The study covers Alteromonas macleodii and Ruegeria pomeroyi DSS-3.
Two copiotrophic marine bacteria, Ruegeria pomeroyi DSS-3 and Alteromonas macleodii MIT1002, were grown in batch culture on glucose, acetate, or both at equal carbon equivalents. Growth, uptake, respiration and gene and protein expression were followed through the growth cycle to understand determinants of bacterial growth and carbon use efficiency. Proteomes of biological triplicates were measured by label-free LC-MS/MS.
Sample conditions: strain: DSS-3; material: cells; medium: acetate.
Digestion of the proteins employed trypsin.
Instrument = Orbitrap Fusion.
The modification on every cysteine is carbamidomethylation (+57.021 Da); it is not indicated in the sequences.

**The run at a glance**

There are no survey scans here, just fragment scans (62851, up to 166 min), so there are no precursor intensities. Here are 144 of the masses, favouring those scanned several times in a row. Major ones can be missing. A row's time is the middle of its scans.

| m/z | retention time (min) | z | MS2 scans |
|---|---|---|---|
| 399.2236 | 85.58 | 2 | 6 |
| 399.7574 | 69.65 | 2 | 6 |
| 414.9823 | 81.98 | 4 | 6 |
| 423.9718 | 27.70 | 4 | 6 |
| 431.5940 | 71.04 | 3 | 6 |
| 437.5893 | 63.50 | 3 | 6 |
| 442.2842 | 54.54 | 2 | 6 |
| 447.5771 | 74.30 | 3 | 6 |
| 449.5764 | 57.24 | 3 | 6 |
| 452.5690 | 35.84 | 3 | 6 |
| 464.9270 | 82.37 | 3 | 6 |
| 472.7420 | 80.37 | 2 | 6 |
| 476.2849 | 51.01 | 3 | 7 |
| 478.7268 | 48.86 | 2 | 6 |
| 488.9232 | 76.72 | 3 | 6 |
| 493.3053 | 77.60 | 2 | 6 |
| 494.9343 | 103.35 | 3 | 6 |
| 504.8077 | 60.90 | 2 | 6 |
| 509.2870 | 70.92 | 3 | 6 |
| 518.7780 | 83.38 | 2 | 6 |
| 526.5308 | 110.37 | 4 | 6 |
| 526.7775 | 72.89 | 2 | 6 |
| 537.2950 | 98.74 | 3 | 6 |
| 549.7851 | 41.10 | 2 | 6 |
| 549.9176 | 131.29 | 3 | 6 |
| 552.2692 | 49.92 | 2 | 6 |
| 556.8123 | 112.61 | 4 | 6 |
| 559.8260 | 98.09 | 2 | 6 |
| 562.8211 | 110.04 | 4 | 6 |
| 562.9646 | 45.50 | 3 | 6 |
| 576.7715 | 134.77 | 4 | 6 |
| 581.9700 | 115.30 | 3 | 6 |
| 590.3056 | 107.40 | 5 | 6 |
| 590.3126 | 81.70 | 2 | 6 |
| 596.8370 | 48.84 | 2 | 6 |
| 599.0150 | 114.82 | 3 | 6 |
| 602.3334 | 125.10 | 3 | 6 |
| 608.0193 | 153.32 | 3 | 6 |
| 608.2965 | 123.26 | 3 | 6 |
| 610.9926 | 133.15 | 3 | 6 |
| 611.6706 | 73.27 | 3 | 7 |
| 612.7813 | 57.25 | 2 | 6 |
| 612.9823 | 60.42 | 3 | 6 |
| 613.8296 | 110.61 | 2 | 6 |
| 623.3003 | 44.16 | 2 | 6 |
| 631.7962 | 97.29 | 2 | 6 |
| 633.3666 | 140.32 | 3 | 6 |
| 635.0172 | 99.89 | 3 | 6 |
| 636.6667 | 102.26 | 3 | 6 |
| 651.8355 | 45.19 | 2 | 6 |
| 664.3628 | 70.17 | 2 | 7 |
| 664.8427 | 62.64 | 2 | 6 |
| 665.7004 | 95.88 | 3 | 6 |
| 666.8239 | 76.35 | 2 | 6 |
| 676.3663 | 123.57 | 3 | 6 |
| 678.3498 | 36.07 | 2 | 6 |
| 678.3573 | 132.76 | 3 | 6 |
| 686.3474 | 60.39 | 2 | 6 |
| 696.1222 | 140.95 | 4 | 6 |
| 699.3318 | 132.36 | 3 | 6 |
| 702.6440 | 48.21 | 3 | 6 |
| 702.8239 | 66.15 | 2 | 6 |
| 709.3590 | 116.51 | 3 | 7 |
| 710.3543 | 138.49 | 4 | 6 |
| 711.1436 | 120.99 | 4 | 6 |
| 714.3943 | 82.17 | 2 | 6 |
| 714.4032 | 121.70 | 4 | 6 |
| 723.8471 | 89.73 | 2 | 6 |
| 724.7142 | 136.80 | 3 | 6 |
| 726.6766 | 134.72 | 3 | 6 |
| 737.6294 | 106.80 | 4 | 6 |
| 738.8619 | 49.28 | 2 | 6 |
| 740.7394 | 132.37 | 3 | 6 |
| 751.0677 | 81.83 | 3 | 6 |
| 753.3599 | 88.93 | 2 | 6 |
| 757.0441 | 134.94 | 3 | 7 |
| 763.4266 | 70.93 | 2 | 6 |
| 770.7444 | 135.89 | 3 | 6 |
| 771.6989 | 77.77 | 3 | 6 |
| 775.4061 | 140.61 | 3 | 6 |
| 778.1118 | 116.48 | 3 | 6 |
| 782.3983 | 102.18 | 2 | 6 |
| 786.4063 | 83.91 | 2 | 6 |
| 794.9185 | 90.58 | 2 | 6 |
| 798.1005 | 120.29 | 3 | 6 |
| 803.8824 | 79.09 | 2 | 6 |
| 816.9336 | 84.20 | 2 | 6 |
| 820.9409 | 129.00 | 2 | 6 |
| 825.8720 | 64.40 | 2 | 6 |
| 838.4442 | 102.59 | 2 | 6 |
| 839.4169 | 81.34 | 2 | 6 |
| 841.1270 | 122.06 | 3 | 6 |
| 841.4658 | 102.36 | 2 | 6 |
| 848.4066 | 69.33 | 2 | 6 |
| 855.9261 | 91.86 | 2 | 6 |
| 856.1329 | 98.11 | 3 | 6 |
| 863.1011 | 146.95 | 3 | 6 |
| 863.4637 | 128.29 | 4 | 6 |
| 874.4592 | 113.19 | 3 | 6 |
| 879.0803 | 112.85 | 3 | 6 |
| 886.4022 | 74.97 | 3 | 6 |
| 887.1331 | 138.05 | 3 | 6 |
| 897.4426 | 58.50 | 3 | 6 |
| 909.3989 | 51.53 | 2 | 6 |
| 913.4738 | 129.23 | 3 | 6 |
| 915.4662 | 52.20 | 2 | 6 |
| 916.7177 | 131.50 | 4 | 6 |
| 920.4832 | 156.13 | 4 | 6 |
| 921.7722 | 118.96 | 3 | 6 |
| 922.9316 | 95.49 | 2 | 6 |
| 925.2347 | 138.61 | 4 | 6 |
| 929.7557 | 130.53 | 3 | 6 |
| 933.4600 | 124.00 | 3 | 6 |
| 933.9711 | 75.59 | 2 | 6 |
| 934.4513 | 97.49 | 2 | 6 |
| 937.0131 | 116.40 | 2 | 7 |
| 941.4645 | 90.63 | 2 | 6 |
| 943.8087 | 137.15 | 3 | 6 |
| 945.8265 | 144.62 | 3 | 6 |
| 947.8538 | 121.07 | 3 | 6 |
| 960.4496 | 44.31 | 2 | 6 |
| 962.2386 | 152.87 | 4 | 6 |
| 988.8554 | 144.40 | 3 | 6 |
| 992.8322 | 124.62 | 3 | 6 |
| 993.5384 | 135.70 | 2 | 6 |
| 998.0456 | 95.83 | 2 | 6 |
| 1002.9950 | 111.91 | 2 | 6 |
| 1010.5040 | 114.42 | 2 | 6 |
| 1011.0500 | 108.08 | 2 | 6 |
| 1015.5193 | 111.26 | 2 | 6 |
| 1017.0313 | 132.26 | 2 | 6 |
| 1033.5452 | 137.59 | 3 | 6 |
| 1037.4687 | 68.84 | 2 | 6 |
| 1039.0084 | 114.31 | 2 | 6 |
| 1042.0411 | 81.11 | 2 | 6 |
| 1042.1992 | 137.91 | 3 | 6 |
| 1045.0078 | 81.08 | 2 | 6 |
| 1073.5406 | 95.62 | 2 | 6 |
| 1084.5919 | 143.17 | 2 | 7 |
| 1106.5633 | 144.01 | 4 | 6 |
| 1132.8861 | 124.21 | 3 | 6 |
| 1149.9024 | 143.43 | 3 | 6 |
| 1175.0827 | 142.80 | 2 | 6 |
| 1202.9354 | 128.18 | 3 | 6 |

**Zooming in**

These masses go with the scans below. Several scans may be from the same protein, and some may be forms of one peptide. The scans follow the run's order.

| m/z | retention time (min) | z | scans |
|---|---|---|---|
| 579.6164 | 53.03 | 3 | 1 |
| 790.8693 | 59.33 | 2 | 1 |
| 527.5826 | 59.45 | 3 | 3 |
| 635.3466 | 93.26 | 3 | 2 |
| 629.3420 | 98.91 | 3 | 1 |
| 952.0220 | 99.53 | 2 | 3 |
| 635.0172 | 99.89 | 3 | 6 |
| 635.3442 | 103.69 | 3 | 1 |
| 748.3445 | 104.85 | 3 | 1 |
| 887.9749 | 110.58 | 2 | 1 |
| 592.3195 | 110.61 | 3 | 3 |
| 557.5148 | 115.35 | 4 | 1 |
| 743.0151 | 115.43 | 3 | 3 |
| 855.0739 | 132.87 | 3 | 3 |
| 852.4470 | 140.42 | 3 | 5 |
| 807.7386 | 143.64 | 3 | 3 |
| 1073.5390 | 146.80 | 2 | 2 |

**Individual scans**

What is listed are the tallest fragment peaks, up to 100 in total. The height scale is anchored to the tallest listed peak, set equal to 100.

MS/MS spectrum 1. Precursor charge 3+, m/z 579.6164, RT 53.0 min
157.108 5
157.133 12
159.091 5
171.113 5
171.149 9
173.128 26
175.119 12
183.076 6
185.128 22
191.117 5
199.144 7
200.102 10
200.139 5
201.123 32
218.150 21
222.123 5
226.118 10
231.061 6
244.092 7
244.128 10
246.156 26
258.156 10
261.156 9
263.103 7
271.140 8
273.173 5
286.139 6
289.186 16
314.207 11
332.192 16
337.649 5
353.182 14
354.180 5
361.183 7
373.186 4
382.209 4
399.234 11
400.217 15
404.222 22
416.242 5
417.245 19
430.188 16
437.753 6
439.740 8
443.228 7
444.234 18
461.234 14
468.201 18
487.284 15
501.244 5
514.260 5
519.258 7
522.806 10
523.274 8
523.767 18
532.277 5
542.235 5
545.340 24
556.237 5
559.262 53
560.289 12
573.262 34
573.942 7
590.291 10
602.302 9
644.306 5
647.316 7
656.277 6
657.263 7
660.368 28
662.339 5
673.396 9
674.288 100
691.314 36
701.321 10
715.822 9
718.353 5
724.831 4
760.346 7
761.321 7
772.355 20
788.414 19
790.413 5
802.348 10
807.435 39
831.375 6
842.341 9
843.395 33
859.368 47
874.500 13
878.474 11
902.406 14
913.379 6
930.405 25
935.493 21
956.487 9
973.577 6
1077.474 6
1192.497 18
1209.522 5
Peptide call: RTWDDQGAFDKQAAK
Confidence: 99%
Peak assignments: {"159.091": "Imm-W", "200.102": "int QA", "200.139": "y2-H2O", "201.123": "y2-NH3", "218.150": "y2", "231.061": "int DD", "244.092": "int DQ", "244.128": "int DK", "258.156": "b2", "263.103": "int FD", "271.140": "int QAA", "273.173": "y5++", "289.186": "y3", "337.649": "b5++", "399.234": "y4-H2O", "400.217": "y4-NH3", "404.222": "y7++", "416.242": "a3", "417.245": "y4", "430.188": "b7++", "439.740": "y8++", "444.234": "b3", "519.258": "int FDKQ", "523.274": "y10-H2O++", "523.767": "y10-NH3++", "532.277": "y10++", "542.235": "b4-NH3", "545.340": "y5", "559.262": "b4", "573.942": "precursor-NH3+++", "656.277": "b5-H2O", "657.263": "b5-NH3", "660.368": "y6", "674.288": "b5", "715.822": "b12-H2O++", "724.831": "b12++", "760.346": "b13++", "790.413": "y7-NH3", "802.348": "b6", "807.435": "y7", "831.375": "a7", "842.341": "b7-NH3", "859.368": "b7", "878.474": "y8", "902.406": "a8", "913.379": "b8-NH3", "930.405": "b8", "935.493": "y9", "1077.474": "b9", "1192.497": "b10"}
Likely interfering peptide: SLIAAQPDDAR (2+, m/z 578.80): y1 175.119, y2 246.156, b3 314.207, y3 361.183, y5 573.262, y6 701.321, y7 772.355, y8 843.395

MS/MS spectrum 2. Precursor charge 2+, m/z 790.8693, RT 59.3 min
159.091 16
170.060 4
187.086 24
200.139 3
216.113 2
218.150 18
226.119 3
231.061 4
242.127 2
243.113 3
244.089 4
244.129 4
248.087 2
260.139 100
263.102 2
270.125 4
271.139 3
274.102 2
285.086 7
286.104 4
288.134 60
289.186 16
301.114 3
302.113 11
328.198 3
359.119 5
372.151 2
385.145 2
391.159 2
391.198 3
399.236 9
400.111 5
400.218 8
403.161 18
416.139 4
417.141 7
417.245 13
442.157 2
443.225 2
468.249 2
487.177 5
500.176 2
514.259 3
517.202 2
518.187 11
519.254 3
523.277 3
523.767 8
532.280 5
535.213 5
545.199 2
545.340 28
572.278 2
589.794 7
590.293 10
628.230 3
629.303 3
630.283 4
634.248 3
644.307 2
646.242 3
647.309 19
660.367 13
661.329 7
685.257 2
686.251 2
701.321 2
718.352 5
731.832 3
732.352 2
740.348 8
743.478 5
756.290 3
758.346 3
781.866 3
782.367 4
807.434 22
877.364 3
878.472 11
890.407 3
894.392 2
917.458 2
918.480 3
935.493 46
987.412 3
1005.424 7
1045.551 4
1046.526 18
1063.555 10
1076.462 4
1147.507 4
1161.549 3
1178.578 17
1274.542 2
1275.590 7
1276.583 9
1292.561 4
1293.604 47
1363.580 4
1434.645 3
Compared with scan 1, the neutral mass is about 156.10 Da lighter. Shared peaks include that scan's y3, y4, y5, y6, y7, y8, y9 and y10++. Shifted by that mass: that scan's b3 to 288.134 (b2 here), b4 to 403.161 (b3 here), b5 to 518.187 (b4 here), b6 to 646.242 (b5 here).
Peptide call: TWDDQGAFDKQAAK
Confidence: 99%
Peak assignments: {"159.091": "Imm-W", "200.139": "y2-H2O", "218.150": "y2", "231.061": "int DD", "244.129": "int DK", "260.139": "a2", "263.102": "int FD", "270.125": "b2-H2O", "271.139": "int QAA", "288.134": "b2", "289.186": "y3", "301.114": "int DQG", "302.113": "int WD", "328.198": "int KQA", "359.119": "int DDQ", "372.151": "int DQGA", "385.145": "b3-H2O", "391.159": "int GAFD", "391.198": "int FDK", "399.236": "y4-H2O", "400.218": "y4-NH3", "403.161": "b3", "416.139": "int DDQG", "417.141": "int WDD", "417.245": "y4", "443.225": "int DKQA", "468.249": "y9++", "500.176": "b4-H2O", "518.187": "b4", "519.254": "int FDKQ", "523.277": "y10-H2O++", "523.767": "y10-NH3++", "532.280": "y10++", "545.199": "int WDDQ", "545.340": "y5", "589.794": "y11++", "590.293": "y11++ iso1", "628.230": "b5-H2O", "646.242": "b5", "647.309": "y12++", "660.367": "y6", "685.257": "b6-H2O", "731.832": "y13-NH3++", "740.348": "y13++", "756.290": "b7-H2O", "781.866": "precursor-H2O++", "782.367": "precursor-H2O++ iso1", "807.434": "y7", "878.472": "y8", "935.493": "y9", "1045.551": "y10-H2O", "1046.526": "y10-NH3", "1063.555": "y10", "1161.549": "y11-NH3", "1178.578": "y11", "1274.542": "b11-H2O", "1275.590": "y12-H2O", "1276.583": "y12-NH3", "1292.561": "b11", "1293.604": "y12", "1363.580": "b12"}

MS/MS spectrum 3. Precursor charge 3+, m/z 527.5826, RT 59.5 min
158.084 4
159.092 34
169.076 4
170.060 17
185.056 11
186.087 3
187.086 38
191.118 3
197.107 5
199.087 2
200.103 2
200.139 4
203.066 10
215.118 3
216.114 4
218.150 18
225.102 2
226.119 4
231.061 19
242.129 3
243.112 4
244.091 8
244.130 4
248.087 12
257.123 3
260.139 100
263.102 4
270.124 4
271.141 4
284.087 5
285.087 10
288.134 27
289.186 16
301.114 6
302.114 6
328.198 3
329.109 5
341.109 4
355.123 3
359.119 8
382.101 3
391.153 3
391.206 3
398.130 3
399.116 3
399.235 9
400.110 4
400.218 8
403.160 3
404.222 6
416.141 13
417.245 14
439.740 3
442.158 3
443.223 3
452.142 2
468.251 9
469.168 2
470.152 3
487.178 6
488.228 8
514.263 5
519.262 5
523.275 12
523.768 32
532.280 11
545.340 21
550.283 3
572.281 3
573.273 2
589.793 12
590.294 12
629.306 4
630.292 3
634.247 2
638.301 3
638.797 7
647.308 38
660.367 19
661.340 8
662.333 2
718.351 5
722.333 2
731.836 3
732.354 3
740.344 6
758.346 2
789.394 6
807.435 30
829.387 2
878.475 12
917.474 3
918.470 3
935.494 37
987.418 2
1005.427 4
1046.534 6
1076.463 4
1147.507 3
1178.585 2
The same neutral mass as scan 2, in a different charge state and at about the same time. Shared peaks include scan 2's y8, y9, y9++, y10++, y11, y11++, y12++ and y13++.
Peptide call: TWDDQGAFDKQAAK
Confidence: 99%
Peak assignments: {"159.092": "Imm-W", "186.087": "int QG", "200.103": "int QA", "200.139": "y2-H2O", "203.066": "int DD-CO", "218.150": "y2", "231.061": "int DD", "244.091": "int DQ", "244.130": "int DK", "257.123": "int QGA", "260.139": "a2", "263.102": "int FD", "270.124": "b2-H2O", "271.141": "int QAA", "288.134": "b2", "289.186": "y3", "301.114": "int DQG", "302.114": "int WD", "328.198": "int KQA", "359.119": "int DDQ", "399.235": "y4-H2O", "400.218": "y4-NH3", "403.160": "b3", "404.222": "y7++", "416.141": "int DDQG", "417.245": "y4", "439.740": "y8++", "443.223": "int DKQA", "468.251": "y9++", "523.275": "y10-H2O++", "523.768": "y10-NH3++", "532.280": "y10++", "545.340": "y5", "589.793": "y11++", "590.294": "y11++ iso1", "638.301": "y12-H2O++", "638.797": "y12-NH3++", "647.308": "y12++", "660.367": "y6", "731.836": "y13-NH3++", "740.344": "y13++", "807.435": "y7", "878.475": "y8", "918.470": "y9-NH3", "935.494": "y9", "1046.534": "y10-NH3", "1178.585": "y11"}

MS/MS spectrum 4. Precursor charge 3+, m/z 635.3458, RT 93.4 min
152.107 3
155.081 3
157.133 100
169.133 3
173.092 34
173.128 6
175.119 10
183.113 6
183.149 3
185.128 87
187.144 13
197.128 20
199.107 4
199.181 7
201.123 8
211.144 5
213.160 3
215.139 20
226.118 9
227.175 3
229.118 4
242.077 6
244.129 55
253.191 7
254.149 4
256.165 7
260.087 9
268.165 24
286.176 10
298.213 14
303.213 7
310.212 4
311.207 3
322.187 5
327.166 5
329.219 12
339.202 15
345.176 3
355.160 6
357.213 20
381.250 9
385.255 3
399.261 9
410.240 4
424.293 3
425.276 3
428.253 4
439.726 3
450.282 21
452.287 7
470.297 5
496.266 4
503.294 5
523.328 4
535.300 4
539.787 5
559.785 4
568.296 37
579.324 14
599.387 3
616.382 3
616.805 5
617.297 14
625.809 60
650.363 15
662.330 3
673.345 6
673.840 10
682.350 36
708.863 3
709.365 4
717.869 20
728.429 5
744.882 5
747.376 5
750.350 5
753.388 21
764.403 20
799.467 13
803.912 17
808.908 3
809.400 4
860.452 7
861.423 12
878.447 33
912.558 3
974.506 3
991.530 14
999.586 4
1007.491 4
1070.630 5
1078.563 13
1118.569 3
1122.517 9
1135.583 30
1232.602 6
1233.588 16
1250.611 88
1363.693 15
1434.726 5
Peptide call: ALLTAALN[Deamidated]GSLNNAEFRK
Confidence: 99%
Peak assignments: {"155.081": "int TA-H2O", "157.133": "a2", "173.092": "int TA", "173.128": "int SL-CO", "183.113": "int SL-H2O", "185.128": "b2", "187.144": "int LT-CO", "197.128": "int LT-H2O", "199.181": "int LL-CO", "201.123": "int SL", "215.139": "int LT", "226.118": "int TAA-H2O", "227.175": "int LL", "229.118": "int LN[Deamidated]", "242.077": "int N[Deamidated]GS-H2O", "244.129": "int TAA", "256.165": "int AAL", "260.087": "int N[Deamidated]GS", "268.165": "int LTA-H2O", "286.176": "int LTA", "298.213": "b3", "303.213": "y2", "357.213": "int LTAA", "381.250": "b4-H2O", "399.261": "b4", "439.726": "y7++", "450.282": "y3", "452.287": "b5-H2O", "470.297": "b5", "496.266": "y8++", "523.328": "b6-H2O", "539.787": "y9++", "559.785": "y10-NH3++", "568.296": "y10++", "579.324": "y4", "616.805": "y11-H2O++", "617.297": "y11-NH3++", "625.809": "y11++", "650.363": "y5", "673.345": "y12-H2O++", "673.840": "y12-NH3++", "682.350": "y12++", "708.863": "y13-H2O++", "709.365": "y13-H2O++ iso1", "717.869": "y13++", "744.882": "y14-NH3++", "747.376": "y6-NH3", "753.388": "y14++", "764.403": "y6", "803.912": "y15++", "860.452": "y16++", "861.423": "y7-NH3", "878.447": "y7", "974.506": "y8-NH3", "991.530": "y8", "1078.563": "y9", "1135.583": "y10", "1232.602": "y11-H2O", "1233.588": "y11-NH3", "1250.611": "y11", "1363.693": "y12", "1434.726": "y13"}

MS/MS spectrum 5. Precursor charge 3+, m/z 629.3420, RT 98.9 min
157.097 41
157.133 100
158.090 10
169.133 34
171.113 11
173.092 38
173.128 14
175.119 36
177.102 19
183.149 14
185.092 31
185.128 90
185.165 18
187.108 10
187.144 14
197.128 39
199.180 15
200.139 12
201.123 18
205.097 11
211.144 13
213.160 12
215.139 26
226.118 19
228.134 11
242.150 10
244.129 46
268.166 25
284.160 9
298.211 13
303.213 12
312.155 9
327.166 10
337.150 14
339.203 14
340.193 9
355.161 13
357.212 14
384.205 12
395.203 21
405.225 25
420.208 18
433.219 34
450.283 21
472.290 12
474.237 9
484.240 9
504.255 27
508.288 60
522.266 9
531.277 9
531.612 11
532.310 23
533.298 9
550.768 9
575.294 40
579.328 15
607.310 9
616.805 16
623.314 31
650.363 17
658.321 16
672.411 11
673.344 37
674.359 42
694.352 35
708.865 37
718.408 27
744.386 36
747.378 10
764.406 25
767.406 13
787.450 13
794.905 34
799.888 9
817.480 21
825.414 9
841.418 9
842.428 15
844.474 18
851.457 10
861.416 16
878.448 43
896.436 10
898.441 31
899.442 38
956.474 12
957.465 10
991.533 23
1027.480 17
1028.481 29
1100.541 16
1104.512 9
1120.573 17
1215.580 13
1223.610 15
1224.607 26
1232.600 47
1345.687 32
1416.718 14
Compared with scan 4, this peptide measures about 18.01 Da lighter. Recurring here: that scan's b3, y2, y3, y4, y5, y6, y7 and y8. Shifted by that mass, divided by the ion's charge: scan 4's y11 to 1232.600, y11++ to 616.805, y12 to 1345.687, y12++ to 673.344, y13 to 1416.718.
Peptide call: ALLTAALN[Ammonia-loss]GSLNNAEFRK
Confidence: 60%
Peak assignments: {"157.133": "a2", "185.128": "b2", "226.118": "int TAA-H2O", "244.129": "int TAA", "298.211": "b3", "303.213": "y2", "355.161": "int LN[Ammonia-loss]GS", "357.212": "int LTAA", "433.219": "int EFR", "450.283": "y3", "504.255": "int AEFR", "531.277": "y9-NH3++", "579.328": "y4", "616.805": "y11++", "650.363": "y5", "673.344": "y12++", "708.865": "y13++", "744.386": "y14++", "747.378": "y6-NH3", "764.406": "y6", "794.905": "y15++", "851.457": "y16++", "861.416": "y7-NH3", "878.448": "y7", "991.533": "y8", "1215.580": "y11-NH3", "1232.600": "y11", "1345.687": "y12", "1416.718": "y13"}

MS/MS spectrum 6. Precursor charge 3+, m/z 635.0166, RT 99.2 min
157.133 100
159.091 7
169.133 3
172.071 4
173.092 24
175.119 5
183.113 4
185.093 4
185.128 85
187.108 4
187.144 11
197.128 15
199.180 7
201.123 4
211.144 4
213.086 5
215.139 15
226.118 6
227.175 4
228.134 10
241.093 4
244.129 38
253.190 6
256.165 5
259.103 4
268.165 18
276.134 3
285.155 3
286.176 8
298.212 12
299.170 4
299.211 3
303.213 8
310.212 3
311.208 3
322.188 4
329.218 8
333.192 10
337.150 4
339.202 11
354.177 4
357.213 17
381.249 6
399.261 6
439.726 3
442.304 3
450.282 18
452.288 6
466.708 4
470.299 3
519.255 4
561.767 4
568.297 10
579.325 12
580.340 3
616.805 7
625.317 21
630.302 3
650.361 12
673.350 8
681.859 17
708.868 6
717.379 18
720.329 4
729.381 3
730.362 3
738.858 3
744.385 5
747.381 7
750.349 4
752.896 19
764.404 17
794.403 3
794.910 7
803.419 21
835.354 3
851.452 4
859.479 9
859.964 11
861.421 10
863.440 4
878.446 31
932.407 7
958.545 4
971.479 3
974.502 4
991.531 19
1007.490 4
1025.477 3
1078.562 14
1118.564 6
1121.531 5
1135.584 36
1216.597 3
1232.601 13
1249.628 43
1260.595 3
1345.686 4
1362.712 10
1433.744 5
Against scan 4, the neutral mass is about 0.99 Da lighter. The peaks in common include scan 4's y5, y6, y7, y7++, y8, y9, y10 and y10++. Moved by the same mass, divided by the ion's charge: scan 4's y11 to 1249.628, y11++ to 625.317, y12 to 1362.712, y12++ to 681.859, y13 to 1433.744.
Peptide call: ALLTAALNGSLNNAEFRK
Confidence: 99%
Peak assignments: {"157.133": "a2", "172.071": "int NG", "173.092": "int TA", "183.113": "int SL-H2O", "185.128": "b2", "187.144": "int LT-CO", "197.128": "int LT-H2O", "199.180": "int LL-CO", "201.123": "int SL", "215.139": "int LT", "226.118": "int TAA-H2O", "227.175": "int LL", "228.134": "int LN", "241.093": "int NGS-H2O", "244.129": "int TAA", "256.165": "int AAL", "259.103": "int NGS", "268.165": "int LTA-H2O", "285.155": "int LNG", "286.176": "int LTA", "298.212": "b3", "299.170": "int ALN", "303.213": "y2", "357.213": "int LTAA", "381.249": "b4-H2O", "399.261": "b4", "439.726": "y7++", "442.304": "a5", "450.282": "y3", "452.288": "b5-H2O", "470.299": "b5", "568.297": "y10++", "579.325": "y4", "616.805": "y11-NH3++", "625.317": "y11++", "650.361": "y5", "673.350": "y12-NH3++", "681.859": "y12++", "708.868": "y13-NH3++", "717.379": "y13++", "744.385": "y14-NH3++", "747.381": "y6-NH3", "752.896": "y14++", "764.404": "y6", "794.910": "y15-NH3++", "803.419": "y15++", "851.452": "y16-NH3++", "859.964": "y16++", "861.421": "y7-NH3", "878.446": "y7", "974.502": "y8-NH3", "991.531": "y8", "1078.562": "y9", "1118.564": "y10-NH3", "1135.584": "y10", "1232.601": "y11-NH3", "1249.628": "y11", "1345.686": "y12-NH3", "1362.712": "y12", "1433.744": "y13"}

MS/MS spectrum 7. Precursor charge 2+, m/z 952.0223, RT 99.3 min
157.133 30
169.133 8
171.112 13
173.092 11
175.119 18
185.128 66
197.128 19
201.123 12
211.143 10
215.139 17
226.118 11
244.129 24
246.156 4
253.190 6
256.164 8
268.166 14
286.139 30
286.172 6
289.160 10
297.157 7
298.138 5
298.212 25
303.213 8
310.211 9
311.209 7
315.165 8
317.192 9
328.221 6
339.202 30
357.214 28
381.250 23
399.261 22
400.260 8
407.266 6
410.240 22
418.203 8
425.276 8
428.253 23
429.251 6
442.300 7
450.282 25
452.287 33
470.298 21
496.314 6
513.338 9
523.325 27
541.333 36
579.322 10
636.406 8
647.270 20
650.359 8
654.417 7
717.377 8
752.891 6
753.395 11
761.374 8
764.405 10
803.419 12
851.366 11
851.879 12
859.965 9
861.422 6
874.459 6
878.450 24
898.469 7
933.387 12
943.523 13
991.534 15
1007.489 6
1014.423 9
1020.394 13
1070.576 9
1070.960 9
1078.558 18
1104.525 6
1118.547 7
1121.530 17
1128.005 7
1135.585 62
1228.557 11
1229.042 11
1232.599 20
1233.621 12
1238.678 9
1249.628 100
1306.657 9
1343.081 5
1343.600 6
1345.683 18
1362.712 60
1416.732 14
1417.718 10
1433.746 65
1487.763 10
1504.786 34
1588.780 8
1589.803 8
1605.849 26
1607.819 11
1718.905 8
The same neutral mass as scan 6, in a different charge state and at about the same time. Recurring here: scan 6's y10, y11, y12, y13, y13++, y14++, y15++ and y16++.
Peptide call: ALLTAALNGSLNNAEFRK
Confidence: 99%
Peak assignments: {"157.133": "a2", "173.092": "int TA", "185.128": "b2", "197.128": "int LT-H2O", "201.123": "int SL", "215.139": "int LT", "226.118": "int TAA-H2O", "244.129": "int TAA", "256.164": "int AAL", "297.157": "int SLN-H2O", "298.212": "b3", "303.213": "y2", "310.211": "int LLT-H2O", "315.165": "int SLN", "328.221": "int LLT", "357.214": "int LTAA", "381.250": "b4-H2O", "399.261": "b4", "442.300": "a5", "450.282": "y3", "452.287": "b5-H2O", "470.298": "b5", "513.338": "a6", "523.325": "b6-H2O", "541.333": "b6", "579.322": "y4", "636.406": "b7-H2O", "650.359": "y5", "654.417": "b7", "717.377": "y13++", "752.891": "y14++", "753.395": "y14++ iso1", "764.405": "y6", "803.419": "y15++", "859.965": "y16++", "861.422": "y7-NH3", "878.450": "y7", "991.534": "y8", "1078.558": "y9", "1118.547": "y10-NH3", "1135.585": "y10", "1232.599": "y11-NH3", "1249.628": "y11", "1345.683": "y12-NH3", "1362.712": "y12", "1416.732": "y13-NH3", "1433.746": "y13", "1487.763": "y14-NH3", "1504.786": "y14", "1605.849": "y15", "1718.905": "y16"}

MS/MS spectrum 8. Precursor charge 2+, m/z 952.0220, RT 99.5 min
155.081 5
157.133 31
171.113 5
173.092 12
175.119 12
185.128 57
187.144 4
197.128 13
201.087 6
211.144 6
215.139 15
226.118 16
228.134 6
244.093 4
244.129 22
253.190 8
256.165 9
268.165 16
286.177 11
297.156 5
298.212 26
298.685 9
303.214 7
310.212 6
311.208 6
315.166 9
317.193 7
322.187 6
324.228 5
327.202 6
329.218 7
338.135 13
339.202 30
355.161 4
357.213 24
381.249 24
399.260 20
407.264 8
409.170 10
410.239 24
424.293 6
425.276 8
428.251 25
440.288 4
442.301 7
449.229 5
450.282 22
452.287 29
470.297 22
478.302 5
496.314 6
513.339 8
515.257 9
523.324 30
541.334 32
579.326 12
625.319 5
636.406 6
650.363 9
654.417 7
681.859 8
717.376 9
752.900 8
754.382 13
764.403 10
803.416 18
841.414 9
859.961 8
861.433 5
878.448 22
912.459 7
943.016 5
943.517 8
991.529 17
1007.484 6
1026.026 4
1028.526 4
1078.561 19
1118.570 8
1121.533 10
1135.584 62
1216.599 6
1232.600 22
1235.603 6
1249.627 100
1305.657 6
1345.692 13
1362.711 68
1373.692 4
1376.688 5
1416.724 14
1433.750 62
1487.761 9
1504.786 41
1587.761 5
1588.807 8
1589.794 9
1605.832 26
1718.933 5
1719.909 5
The same precursor as scan 7 and at about the same time. The peaks in common include scan 7's y12, y13, y13++, y14, y14++, y15, y15++ and y16++.
Peptide call: ALLTAALNGSLNNAEFRK
Confidence: 99%
Peak assignments: {"155.081": "int TA-H2O", "157.133": "a2", "173.092": "int TA", "185.128": "b2", "187.144": "int LT-CO", "197.128": "int LT-H2O", "201.087": "int AE", "215.139": "int LT", "226.118": "int TAA-H2O", "228.134": "int LN", "244.129": "int TAA", "256.165": "int AAL", "268.165": "int LTA-H2O", "286.177": "int LTA", "297.156": "int SLN-H2O", "298.212": "b3", "303.214": "y2", "315.166": "int SLN", "357.213": "int LTAA", "381.249": "b4-H2O", "399.260": "b4", "442.301": "a5", "450.282": "y3", "452.287": "b5-H2O", "470.297": "b5", "513.339": "a6", "523.324": "b6-H2O", "541.334": "b6", "579.326": "y4", "625.319": "y11++", "636.406": "b7-H2O", "650.363": "y5", "654.417": "b7", "681.859": "y12++", "717.376": "y13++", "752.900": "y14++", "764.403": "y6", "803.416": "y15++", "859.961": "y16++", "878.448": "y7", "943.016": "precursor-H2O++", "943.517": "precursor-NH3++", "991.529": "y8", "1078.561": "y9", "1135.584": "y10", "1232.600": "y11-NH3", "1249.627": "y11", "1345.692": "y12-NH3", "1362.711": "y12", "1416.724": "y13-NH3", "1433.750": "y13", "1487.761": "y14-NH3", "1504.786": "y14", "1588.807": "y15-NH3", "1605.832": "y15"}

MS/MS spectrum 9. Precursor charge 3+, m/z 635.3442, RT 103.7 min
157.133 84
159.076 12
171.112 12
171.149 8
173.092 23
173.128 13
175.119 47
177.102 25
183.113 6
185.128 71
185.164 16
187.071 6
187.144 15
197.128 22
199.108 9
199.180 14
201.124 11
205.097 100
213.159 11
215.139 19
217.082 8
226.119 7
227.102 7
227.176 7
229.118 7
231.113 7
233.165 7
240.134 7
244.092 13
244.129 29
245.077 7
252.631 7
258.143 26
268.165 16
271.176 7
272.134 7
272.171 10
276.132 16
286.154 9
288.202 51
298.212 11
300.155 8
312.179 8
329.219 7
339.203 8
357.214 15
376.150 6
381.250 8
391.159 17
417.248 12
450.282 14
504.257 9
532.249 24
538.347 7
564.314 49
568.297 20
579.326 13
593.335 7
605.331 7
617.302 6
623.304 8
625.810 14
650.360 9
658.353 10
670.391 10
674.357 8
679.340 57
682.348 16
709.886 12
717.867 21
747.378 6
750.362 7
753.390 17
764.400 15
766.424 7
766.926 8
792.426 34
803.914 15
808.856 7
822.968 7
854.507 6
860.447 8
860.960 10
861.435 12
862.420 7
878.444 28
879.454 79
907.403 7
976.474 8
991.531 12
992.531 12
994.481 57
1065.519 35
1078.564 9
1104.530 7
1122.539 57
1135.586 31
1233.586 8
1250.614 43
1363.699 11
Same precursor as scan 4, but 10 min later. Recurring here: that scan's y11, y11++, y12, y12++, y13++, y14++, y15++ and y16++.
Peptide call: ALLTAALN[Deamidated]GSLNNAEFRK
Confidence: 99%
Peak assignments: {"157.133": "a2", "185.128": "b2", "226.119": "int TAA-H2O", "240.134": "int GSL-H2O", "244.129": "int TAA", "258.143": "int GSL", "298.212": "b3", "300.155": "int ALN[Deamidated]", "357.214": "int LTAA", "381.250": "b4-H2O", "450.282": "y3", "504.257": "int AEFR", "568.297": "y10++", "579.326": "y4", "617.302": "y11-NH3++", "625.810": "y11++", "650.360": "y5", "682.348": "y12++", "717.867": "y13++", "747.378": "y6-NH3", "753.390": "y14++", "764.400": "y6", "803.914": "y15++", "860.447": "y16++", "878.444": "y7", "879.454": "b17++", "991.531": "y8", "992.531": "y8 iso1", "1078.564": "y9", "1135.586": "y10", "1233.586": "y11-NH3", "1250.614": "y11", "1363.699": "y12"}

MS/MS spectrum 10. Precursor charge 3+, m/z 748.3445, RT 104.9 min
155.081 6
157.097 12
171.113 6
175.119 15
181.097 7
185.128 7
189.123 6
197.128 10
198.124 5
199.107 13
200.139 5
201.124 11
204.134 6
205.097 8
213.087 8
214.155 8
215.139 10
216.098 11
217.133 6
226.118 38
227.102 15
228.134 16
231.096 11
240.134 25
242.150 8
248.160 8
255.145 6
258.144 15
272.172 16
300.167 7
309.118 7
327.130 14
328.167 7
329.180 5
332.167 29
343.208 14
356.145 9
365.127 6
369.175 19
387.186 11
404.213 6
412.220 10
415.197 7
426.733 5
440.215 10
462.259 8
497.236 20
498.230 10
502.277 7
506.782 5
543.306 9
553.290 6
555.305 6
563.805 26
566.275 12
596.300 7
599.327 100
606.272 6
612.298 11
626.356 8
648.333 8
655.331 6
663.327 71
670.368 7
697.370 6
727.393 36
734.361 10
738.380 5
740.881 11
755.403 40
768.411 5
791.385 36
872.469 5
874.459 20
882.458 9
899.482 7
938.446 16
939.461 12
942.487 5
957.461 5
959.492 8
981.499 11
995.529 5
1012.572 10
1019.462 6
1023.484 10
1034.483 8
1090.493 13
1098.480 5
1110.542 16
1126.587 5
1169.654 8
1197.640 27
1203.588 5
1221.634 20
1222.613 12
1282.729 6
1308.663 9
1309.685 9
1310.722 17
Peptide call: GVTEPQPTFSTCFGAPFM[Oxidation]PR
Confidence: 99%
Peak assignments: {"157.097": "b2", "175.119": "y1", "226.118": "int GAP", "240.134": "b3-H2O", "255.145": "y2-NH3", "258.144": "b3", "272.172": "y2", "300.167": "y5-CH4SO++", "332.167": "y5++", "365.127": "int CFG", "369.175": "b4-H2O", "387.186": "b4", "502.277": "y4-CH4SO", "566.275": "y4", "599.327": "y5-CH4SO", "612.298": "b6", "663.327": "y5", "670.368": "y6-CH4SO", "734.361": "y6", "791.385": "y7", "874.459": "y8-CH4SO", "938.446": "y8", "939.461": "b9-H2O", "957.461": "b9", "1034.483": "y9-CH4SO", "1098.480": "y9"}

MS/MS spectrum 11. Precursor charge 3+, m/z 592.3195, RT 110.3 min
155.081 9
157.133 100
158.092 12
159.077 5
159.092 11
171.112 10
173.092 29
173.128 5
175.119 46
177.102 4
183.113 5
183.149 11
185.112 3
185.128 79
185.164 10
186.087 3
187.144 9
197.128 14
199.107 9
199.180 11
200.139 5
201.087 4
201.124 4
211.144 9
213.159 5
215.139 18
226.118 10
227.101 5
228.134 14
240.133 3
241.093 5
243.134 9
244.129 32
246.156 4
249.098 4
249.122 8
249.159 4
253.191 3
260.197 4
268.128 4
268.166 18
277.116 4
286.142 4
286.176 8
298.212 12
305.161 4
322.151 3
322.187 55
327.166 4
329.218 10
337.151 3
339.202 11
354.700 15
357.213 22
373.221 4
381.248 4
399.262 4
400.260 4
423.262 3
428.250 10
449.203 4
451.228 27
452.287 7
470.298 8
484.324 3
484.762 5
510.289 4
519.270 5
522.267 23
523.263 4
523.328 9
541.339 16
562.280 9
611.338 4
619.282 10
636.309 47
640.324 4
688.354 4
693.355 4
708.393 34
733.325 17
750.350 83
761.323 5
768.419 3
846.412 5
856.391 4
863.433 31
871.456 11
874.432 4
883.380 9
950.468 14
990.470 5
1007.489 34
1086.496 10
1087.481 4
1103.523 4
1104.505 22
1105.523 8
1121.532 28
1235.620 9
Against scan 6, the neutral mass is about 128.09 Da lighter. The peaks in common include that scan's b2, b3, b4 and b5. Moved by the same mass: that scan's y2 to 175.119 (y1 here), y3 to 322.187 (y2 here), y4 to 451.228 (y3 here), y5 to 522.267 (y4 here), y6 to 636.309 (y5 here).
Peptide call: ALLTAALNGSLNNAEFR
Confidence: 99%
Peak assignments: {"155.081": "int TA-H2O", "157.133": "a2", "158.092": "y1-NH3", "173.092": "int TA", "173.128": "int SL-CO", "175.119": "y1", "183.113": "int SL-H2O", "185.128": "b2", "186.087": "int NA", "187.144": "int LT-CO", "197.128": "int LT-H2O", "200.139": "int LN-CO", "201.087": "int AE", "201.124": "int SL", "215.139": "int LT", "226.118": "y3++", "228.134": "int LN", "244.129": "int TAA", "249.122": "int EF-CO", "268.166": "int LTA-H2O", "277.116": "int EF", "286.176": "int LTA", "298.212": "b3", "305.161": "y2-NH3", "322.187": "y2", "357.213": "int LTAA", "381.248": "b4-H2O", "399.262": "b4", "451.228": "y3", "452.287": "b5-H2O", "470.298": "b5", "522.267": "y4", "523.328": "b6-H2O", "541.339": "b6", "619.282": "y5-NH3", "636.309": "y5", "733.325": "y6-NH3", "750.350": "y6", "846.412": "y7-NH3", "863.433": "y7", "950.468": "y8", "990.470": "y9-NH3", "1007.489": "y9", "1103.523": "y10-H2O", "1104.505": "y10-NH3", "1121.532": "y10"}

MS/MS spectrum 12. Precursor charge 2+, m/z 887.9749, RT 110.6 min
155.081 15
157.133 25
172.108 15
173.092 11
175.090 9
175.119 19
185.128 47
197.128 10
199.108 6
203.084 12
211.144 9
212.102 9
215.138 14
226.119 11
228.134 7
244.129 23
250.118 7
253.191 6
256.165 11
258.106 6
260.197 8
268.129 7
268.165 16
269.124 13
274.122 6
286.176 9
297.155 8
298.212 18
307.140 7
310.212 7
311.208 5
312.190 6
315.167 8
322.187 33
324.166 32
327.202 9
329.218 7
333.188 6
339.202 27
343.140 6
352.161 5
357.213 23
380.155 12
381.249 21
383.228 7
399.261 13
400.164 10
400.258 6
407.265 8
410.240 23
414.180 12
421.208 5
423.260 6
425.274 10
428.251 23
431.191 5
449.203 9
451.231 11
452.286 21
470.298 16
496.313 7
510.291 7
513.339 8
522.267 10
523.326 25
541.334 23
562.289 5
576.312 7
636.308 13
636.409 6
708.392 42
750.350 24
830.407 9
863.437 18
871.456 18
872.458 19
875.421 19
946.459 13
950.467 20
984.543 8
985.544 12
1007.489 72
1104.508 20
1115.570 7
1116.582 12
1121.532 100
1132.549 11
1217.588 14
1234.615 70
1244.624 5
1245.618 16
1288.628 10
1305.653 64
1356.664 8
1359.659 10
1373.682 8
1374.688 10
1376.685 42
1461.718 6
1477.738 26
Same neutral mass as scan 11, at another charge and at about the same time. Recurring here: that scan's y3, y4, y5, y6, y7, y8, y9 and y10.
Peptide call: ALLTAALNGSLNNAEFR
Confidence: 99%
Peak assignments: {"155.081": "int TA-H2O", "157.133": "a2", "173.092": "int TA", "175.119": "y1", "185.128": "b2", "197.128": "int LT-H2O", "215.138": "int LT", "226.119": "int TAA-H2O", "228.134": "int LN", "244.129": "int TAA", "256.165": "int AAL", "268.165": "int LTA-H2O", "286.176": "int LTA", "297.155": "int SLN-H2O", "298.212": "b3", "315.167": "int SLN", "322.187": "y2", "357.213": "int LTAA", "381.249": "b4-H2O", "399.261": "b4", "451.231": "y3", "452.286": "b5-H2O", "470.298": "b5", "513.339": "a6", "522.267": "y4", "523.326": "b6-H2O", "541.334": "b6", "636.308": "y5", "636.409": "b7-H2O", "750.350": "y6", "863.437": "y7", "950.467": "y8", "1007.489": "y9", "1104.508": "y10-NH3", "1121.532": "y10", "1217.588": "y11-NH3", "1234.615": "y11", "1288.628": "y12-NH3", "1305.653": "y12", "1359.659": "y13-NH3", "1376.685": "y13", "1477.738": "y14"}
Likely interfering peptide: GGPGMQEMLYPTSYLK (2+, m/z 886.42): b3 212.102, y2 260.197, b4 269.124, b5 400.164, y3 423.260, y4 510.291, y6 708.392, y7 871.456, y8 984.543, y10 1244.624

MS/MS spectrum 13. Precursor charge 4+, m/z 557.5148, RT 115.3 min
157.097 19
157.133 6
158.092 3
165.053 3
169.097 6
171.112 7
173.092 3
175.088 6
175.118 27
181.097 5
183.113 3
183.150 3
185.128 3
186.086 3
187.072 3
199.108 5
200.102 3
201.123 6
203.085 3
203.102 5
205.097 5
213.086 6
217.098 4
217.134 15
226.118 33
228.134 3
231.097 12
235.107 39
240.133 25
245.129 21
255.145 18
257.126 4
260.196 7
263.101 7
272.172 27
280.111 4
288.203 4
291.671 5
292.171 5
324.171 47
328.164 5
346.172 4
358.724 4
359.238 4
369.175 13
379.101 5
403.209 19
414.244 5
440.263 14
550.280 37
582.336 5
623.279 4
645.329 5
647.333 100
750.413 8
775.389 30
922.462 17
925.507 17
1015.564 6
Relative to scan 10, the neutral mass is about 15.98 Da lighter. Recurring here: that scan's b2, y1 and y2. Shifted by that mass, divided by the ion's charge: scan 10's y4 to 550.280, y5 to 647.333, y5++ to 324.171, y7 to 775.389, y8 to 922.462.
Peptide call: GVTEPQPTFSTCFGAPFMPR
Confidence: 90%
Peak assignments: {"157.097": "b2", "158.092": "y1-NH3", "169.097": "int AP", "171.112": "int PT-CO", "175.118": "y1", "181.097": "int PT-H2O", "183.113": "int VT-H2O", "199.108": "int PT", "201.123": "int VT", "203.102": "int TE-CO", "205.097": "int FG", "213.086": "int TE-H2O", "217.098": "int FS-H2O", "217.134": "int PF-CO", "226.118": "int PQ", "231.097": "int TE", "235.107": "int FS", "240.133": "b3-H2O", "245.129": "int PF", "255.145": "y2-NH3", "272.172": "y2", "324.171": "y5++", "369.175": "b4-H2O", "403.209": "y3", "550.280": "y4", "647.333": "y5", "775.389": "y7", "922.462": "y8"}

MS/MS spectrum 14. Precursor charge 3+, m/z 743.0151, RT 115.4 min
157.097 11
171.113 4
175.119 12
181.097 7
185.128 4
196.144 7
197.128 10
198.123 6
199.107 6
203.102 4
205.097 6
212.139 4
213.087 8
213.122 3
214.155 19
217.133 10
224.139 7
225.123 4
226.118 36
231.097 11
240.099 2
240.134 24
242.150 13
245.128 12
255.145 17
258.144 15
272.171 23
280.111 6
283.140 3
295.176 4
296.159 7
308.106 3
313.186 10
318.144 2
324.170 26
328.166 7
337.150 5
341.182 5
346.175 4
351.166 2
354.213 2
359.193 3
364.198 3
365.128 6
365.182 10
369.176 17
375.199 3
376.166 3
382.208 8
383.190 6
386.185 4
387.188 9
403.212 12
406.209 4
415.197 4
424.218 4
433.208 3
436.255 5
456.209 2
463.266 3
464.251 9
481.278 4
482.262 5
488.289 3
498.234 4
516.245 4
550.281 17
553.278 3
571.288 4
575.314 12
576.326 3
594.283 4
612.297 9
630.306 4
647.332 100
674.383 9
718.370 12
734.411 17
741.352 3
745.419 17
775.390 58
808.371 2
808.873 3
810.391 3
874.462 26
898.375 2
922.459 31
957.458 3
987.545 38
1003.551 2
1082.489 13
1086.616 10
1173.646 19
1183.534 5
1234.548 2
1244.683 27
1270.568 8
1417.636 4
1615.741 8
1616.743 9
The same neutral mass as scan 13, in a different charge state and at about the same time. Shared peaks include scan 13's y1, y2, y3, y4, y5, y5++, y7 and y8.
Peptide call: GVTEPQPTFSTCFGAPFMPR
Confidence: 99%
Peak assignments: {"157.097": "b2", "171.113": "int PT-CO", "175.119": "y1", "181.097": "int PT-H2O", "198.123": "int PQ-CO", "199.107": "int PT", "203.102": "int TE-CO", "205.097": "int FG", "213.087": "int TE-H2O", "217.133": "int PF-CO", "226.118": "int PQ", "231.097": "int TE", "240.134": "b3-H2O", "245.128": "int PF", "255.145": "y2-NH3", "258.144": "b3", "272.171": "y2", "280.111": "int CF-CO", "308.106": "int CF", "324.170": "y5++", "328.166": "int PTF-H2O", "346.175": "int PTF", "359.193": "a4", "365.128": "int CFG", "369.176": "b4-H2O", "376.166": "int PFM", "386.185": "y3-NH3", "387.188": "b4", "403.212": "y3", "424.218": "int PQPT", "433.208": "int PTFS", "456.209": "int TEPQ", "550.281": "y4", "571.288": "int PQPTF", "594.283": "b6-H2O", "612.297": "b6", "630.306": "y5-NH3", "647.332": "y5", "718.370": "y6", "775.390": "y7", "808.371": "y14++", "808.873": "y14++ iso1", "810.391": "b8", "922.459": "y8", "957.458": "b9", "1082.489": "y9", "1183.534": "y10", "1270.568": "y11", "1417.636": "y12", "1615.741": "y14", "1616.743": "y14 iso1"}

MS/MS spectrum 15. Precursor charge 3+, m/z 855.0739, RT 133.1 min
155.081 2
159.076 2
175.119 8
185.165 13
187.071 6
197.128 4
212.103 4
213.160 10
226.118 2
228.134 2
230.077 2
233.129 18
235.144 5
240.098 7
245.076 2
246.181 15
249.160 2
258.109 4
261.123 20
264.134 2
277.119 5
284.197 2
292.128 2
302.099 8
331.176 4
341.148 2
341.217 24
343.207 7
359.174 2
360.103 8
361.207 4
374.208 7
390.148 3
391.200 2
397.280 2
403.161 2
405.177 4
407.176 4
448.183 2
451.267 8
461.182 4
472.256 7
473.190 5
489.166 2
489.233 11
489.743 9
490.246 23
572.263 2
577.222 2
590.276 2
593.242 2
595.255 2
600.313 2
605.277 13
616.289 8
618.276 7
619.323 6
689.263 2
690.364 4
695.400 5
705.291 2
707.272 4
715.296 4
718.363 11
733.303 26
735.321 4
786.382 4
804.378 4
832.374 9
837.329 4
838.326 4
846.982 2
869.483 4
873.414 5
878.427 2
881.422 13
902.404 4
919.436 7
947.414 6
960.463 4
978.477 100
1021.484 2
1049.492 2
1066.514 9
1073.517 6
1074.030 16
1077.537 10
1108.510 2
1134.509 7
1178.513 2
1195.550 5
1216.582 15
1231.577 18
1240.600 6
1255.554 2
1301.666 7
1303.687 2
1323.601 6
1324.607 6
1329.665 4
Peptide call: LVQMFADNFEQYVPYIDEDVK
Confidence: 99%
Peak assignments: {"159.076": "int AD-CO", "185.165": "a2", "187.071": "int AD", "197.128": "int VP", "213.160": "b2", "228.134": "int VQ", "230.077": "int DN", "233.129": "int PY-CO", "240.098": "int EQ-H2O", "245.076": "int DE", "246.181": "y2", "258.109": "int EQ", "261.123": "int PY", "264.134": "int QY-CO", "277.119": "int FE", "292.128": "int QY", "341.217": "b3", "359.174": "int VQM", "360.103": "int DED", "361.207": "y3", "374.208": "int PYI", "391.200": "int QYV", "405.177": "int FEQ", "407.176": "int QMF", "448.183": "int FADN", "472.256": "b4", "473.190": "int IDED", "489.233": "int PYID", "489.743": "y8++", "490.246": "y4", "605.277": "y5", "618.276": "int PYIDE", "619.323": "b5", "690.364": "b6", "718.363": "y6", "733.303": "int PYIDED", "881.422": "y7", "902.404": "b8-NH3", "919.436": "b8", "960.463": "y8-H2O", "978.477": "y8", "1066.514": "b9", "1077.537": "y9", "1178.513": "b10-NH3", "1195.550": "b10", "1240.600": "y10", "1323.601": "b11", "1324.607": "b11 iso1"}

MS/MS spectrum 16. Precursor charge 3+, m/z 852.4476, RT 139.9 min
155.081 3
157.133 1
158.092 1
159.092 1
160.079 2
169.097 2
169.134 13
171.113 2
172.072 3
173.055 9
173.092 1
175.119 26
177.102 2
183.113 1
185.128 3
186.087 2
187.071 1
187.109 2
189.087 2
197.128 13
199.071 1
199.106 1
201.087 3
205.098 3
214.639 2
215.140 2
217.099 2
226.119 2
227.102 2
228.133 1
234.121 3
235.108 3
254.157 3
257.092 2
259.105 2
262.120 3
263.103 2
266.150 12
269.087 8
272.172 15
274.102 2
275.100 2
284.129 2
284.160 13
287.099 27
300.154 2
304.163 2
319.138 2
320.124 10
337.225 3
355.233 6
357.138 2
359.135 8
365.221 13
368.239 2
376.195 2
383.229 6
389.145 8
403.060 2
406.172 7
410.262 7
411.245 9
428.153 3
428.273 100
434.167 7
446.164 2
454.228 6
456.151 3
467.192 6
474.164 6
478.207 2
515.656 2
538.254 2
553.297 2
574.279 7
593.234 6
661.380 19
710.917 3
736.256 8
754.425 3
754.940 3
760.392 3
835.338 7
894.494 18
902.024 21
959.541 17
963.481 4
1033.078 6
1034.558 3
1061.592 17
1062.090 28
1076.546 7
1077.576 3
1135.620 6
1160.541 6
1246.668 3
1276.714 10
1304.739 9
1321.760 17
Peptide call: DGNFGFDVPVSVPGVAEVLLDPRR
Confidence: 90%
Peak assignments: {"155.081": "int PG", "158.092": "y1-NH3", "169.097": "int VS-H2O", "169.134": "int VP-CO", "171.113": "int VA", "172.072": "int GN", "173.055": "b2", "173.092": "int AE-CO", "175.119": "y1", "177.102": "int FG-CO", "187.109": "int VS", "197.128": "int VP", "201.087": "int AE", "205.098": "int FG", "214.639": "y3++", "228.133": "int GVA", "235.108": "int FD-CO", "259.105": "a3", "262.120": "int NF", "263.103": "int FD", "266.150": "int PVS-H2O", "269.087": "b3-H2O", "284.160": "int PVS", "287.099": "b3", "300.154": "int VAE", "319.138": "int GNF", "320.124": "int GFD", "383.229": "int VPVS", "406.172": "a4", "410.262": "y3-H2O", "411.245": "y3-NH3", "428.273": "y3", "434.167": "b4", "454.228": "int PGVAE", "467.192": "int FGFD", "474.164": "b5-NH3", "553.297": "int PGVAEV", "661.380": "y12++", "710.917": "y13++", "736.256": "b7-NH3", "902.024": "y17++", "959.541": "y18++", "1033.078": "y19++", "1061.592": "y20++", "1062.090": "y20++ iso1", "1304.739": "y12-NH3", "1321.760": "y12"}

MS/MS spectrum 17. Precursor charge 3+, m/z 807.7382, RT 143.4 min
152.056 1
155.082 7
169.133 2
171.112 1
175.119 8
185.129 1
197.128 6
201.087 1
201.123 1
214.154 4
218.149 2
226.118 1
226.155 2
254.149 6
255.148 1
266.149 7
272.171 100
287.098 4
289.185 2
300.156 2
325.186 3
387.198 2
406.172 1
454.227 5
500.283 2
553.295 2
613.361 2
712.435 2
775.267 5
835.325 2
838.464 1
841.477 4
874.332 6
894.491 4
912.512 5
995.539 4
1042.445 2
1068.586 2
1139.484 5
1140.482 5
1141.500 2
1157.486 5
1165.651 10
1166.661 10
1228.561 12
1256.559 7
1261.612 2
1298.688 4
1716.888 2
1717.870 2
Peptide call: DGNFGFDVPVSVPGVAEVLLDPR, carrying a sodium ion in place of a proton (+21.982 Da) at an undetermined site
Confidence: 90%
Peak assignments: {"155.082": "int PG", "169.133": "int VP-CO", "171.112": "int VA", "175.119": "y1", "197.128": "int VP", "201.087": "int AE", "254.149": "int VPG", "255.148": "y2-NH3", "272.171": "y2", "287.098": "b3", "300.156": "int VAE", "325.186": "int PGVA", "387.198": "y3", "454.227": "int PGVAE", "500.283": "y4", "553.295": "int PGVAEV", "613.361": "y5", "712.435": "y6", "775.267": "b7", "841.477": "y7", "874.332": "b8", "912.512": "y8", "1139.484": "b11-H2O", "1140.482": "b11-H2O iso1", "1157.486": "b11", "1165.651": "y11", "1166.661": "y11 iso1", "1228.561": "a12", "1256.559": "b12"}

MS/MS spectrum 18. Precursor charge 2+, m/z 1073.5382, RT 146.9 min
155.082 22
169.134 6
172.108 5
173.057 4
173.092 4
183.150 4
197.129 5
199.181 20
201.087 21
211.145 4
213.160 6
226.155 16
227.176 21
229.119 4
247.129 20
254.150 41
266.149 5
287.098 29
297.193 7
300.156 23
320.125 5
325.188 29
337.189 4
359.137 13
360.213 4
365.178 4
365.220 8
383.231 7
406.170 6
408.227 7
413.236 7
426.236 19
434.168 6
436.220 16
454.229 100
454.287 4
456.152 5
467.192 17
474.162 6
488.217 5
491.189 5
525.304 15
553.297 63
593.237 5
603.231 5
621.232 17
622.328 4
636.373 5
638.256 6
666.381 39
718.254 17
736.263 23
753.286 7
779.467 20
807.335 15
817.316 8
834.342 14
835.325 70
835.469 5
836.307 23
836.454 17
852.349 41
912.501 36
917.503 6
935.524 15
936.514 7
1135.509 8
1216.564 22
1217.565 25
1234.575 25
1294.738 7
Against scan 16, this peptide measures about 409.26 Da lighter. Recurring here: that scan's b2, b3 and b4. Moved by the same mass: scan 16's y12 to 912.501 (y9 here).
Peptide call: DGNFGFDVPVSVPGVAEVLLD
Confidence: 99%
Peak assignments: {"173.057": "b2", "229.119": "y2-H2O", "247.129": "y2", "254.150": "int VPG", "287.098": "b3", "300.156": "int VAE", "320.125": "int GFD", "325.188": "int PGVA", "360.213": "y3", "383.231": "int VPVS", "406.170": "a4", "434.168": "b4", "454.229": "int PGVAE", "467.192": "int FGFD", "474.162": "b5-NH3", "491.189": "b5", "553.297": "int PGVAEV", "621.232": "b6-NH3", "638.256": "b6", "736.263": "b7-NH3", "753.286": "b7", "834.342": "b8-H2O", "835.325": "b8-NH3", "852.349": "b8", "912.501": "y9", "1135.509": "b11", "1216.564": "b12-H2O", "1217.565": "b12-H2O iso1", "1234.575": "b12", "1294.738": "y13"}

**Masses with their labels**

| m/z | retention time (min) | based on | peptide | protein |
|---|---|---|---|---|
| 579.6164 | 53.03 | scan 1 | RTWDDQGAFDKQAAK | pckA |
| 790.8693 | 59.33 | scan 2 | TWDDQGAFDKQAAK | pckA |
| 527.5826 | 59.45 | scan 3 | TWDDQGAFDKQAAK | pckA |
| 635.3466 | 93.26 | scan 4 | ALLTAALN[Deamidated]GSLNNAEFRK | pckA |
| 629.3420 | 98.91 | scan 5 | ALLTAALN[Ammonia-loss]GSLNNAEFRK (uncertain) | pckA, if the peptide is right |
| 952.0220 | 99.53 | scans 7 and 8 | ALLTAALNGSLNNAEFRK | pckA |
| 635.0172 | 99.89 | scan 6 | ALLTAALNGSLNNAEFRK | pckA |
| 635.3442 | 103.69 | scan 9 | ALLTAALN[Deamidated]GSLNNAEFRK | pckA |
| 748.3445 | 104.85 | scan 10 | GVTEPQPTFSTCFGAPFM[Oxidation]PR | pckA |
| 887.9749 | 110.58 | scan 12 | ALLTAALNGSLNNAEFR | pckA |
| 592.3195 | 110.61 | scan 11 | ALLTAALNGSLNNAEFR | pckA |
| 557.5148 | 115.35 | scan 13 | GVTEPQPTFSTCFGAPFMPR | pckA |
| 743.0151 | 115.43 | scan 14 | GVTEPQPTFSTCFGAPFMPR | pckA |
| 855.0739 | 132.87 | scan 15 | LVQMFADNFEQYVPYIDEDVK | pckA |
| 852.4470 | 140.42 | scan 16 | DGNFGFDVPVSVPGVAEVLLDPRR | pckA |
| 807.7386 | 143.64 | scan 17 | DGNFGFDVPVSVPGVAEVLLDPR plus a sodium ion in place of a proton (+21.982 Da), site not determined | pckA |
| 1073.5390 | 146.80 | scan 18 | DGNFGFDVPVSVPGVAEVLLD | pckA |

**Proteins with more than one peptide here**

- Scans 1, 2, 3, 4, 6, 7, 8, 9, 10, 11, 12, 13, 14, 15, 16, 17 and 18: 9 peptides of Phosphoenolpyruvate carboxykinase (ATP) (pckA, Q5LVJ2). These scans cover residues 387-406 and 451-527 of its 532 residues. Scan 5 may belong here too.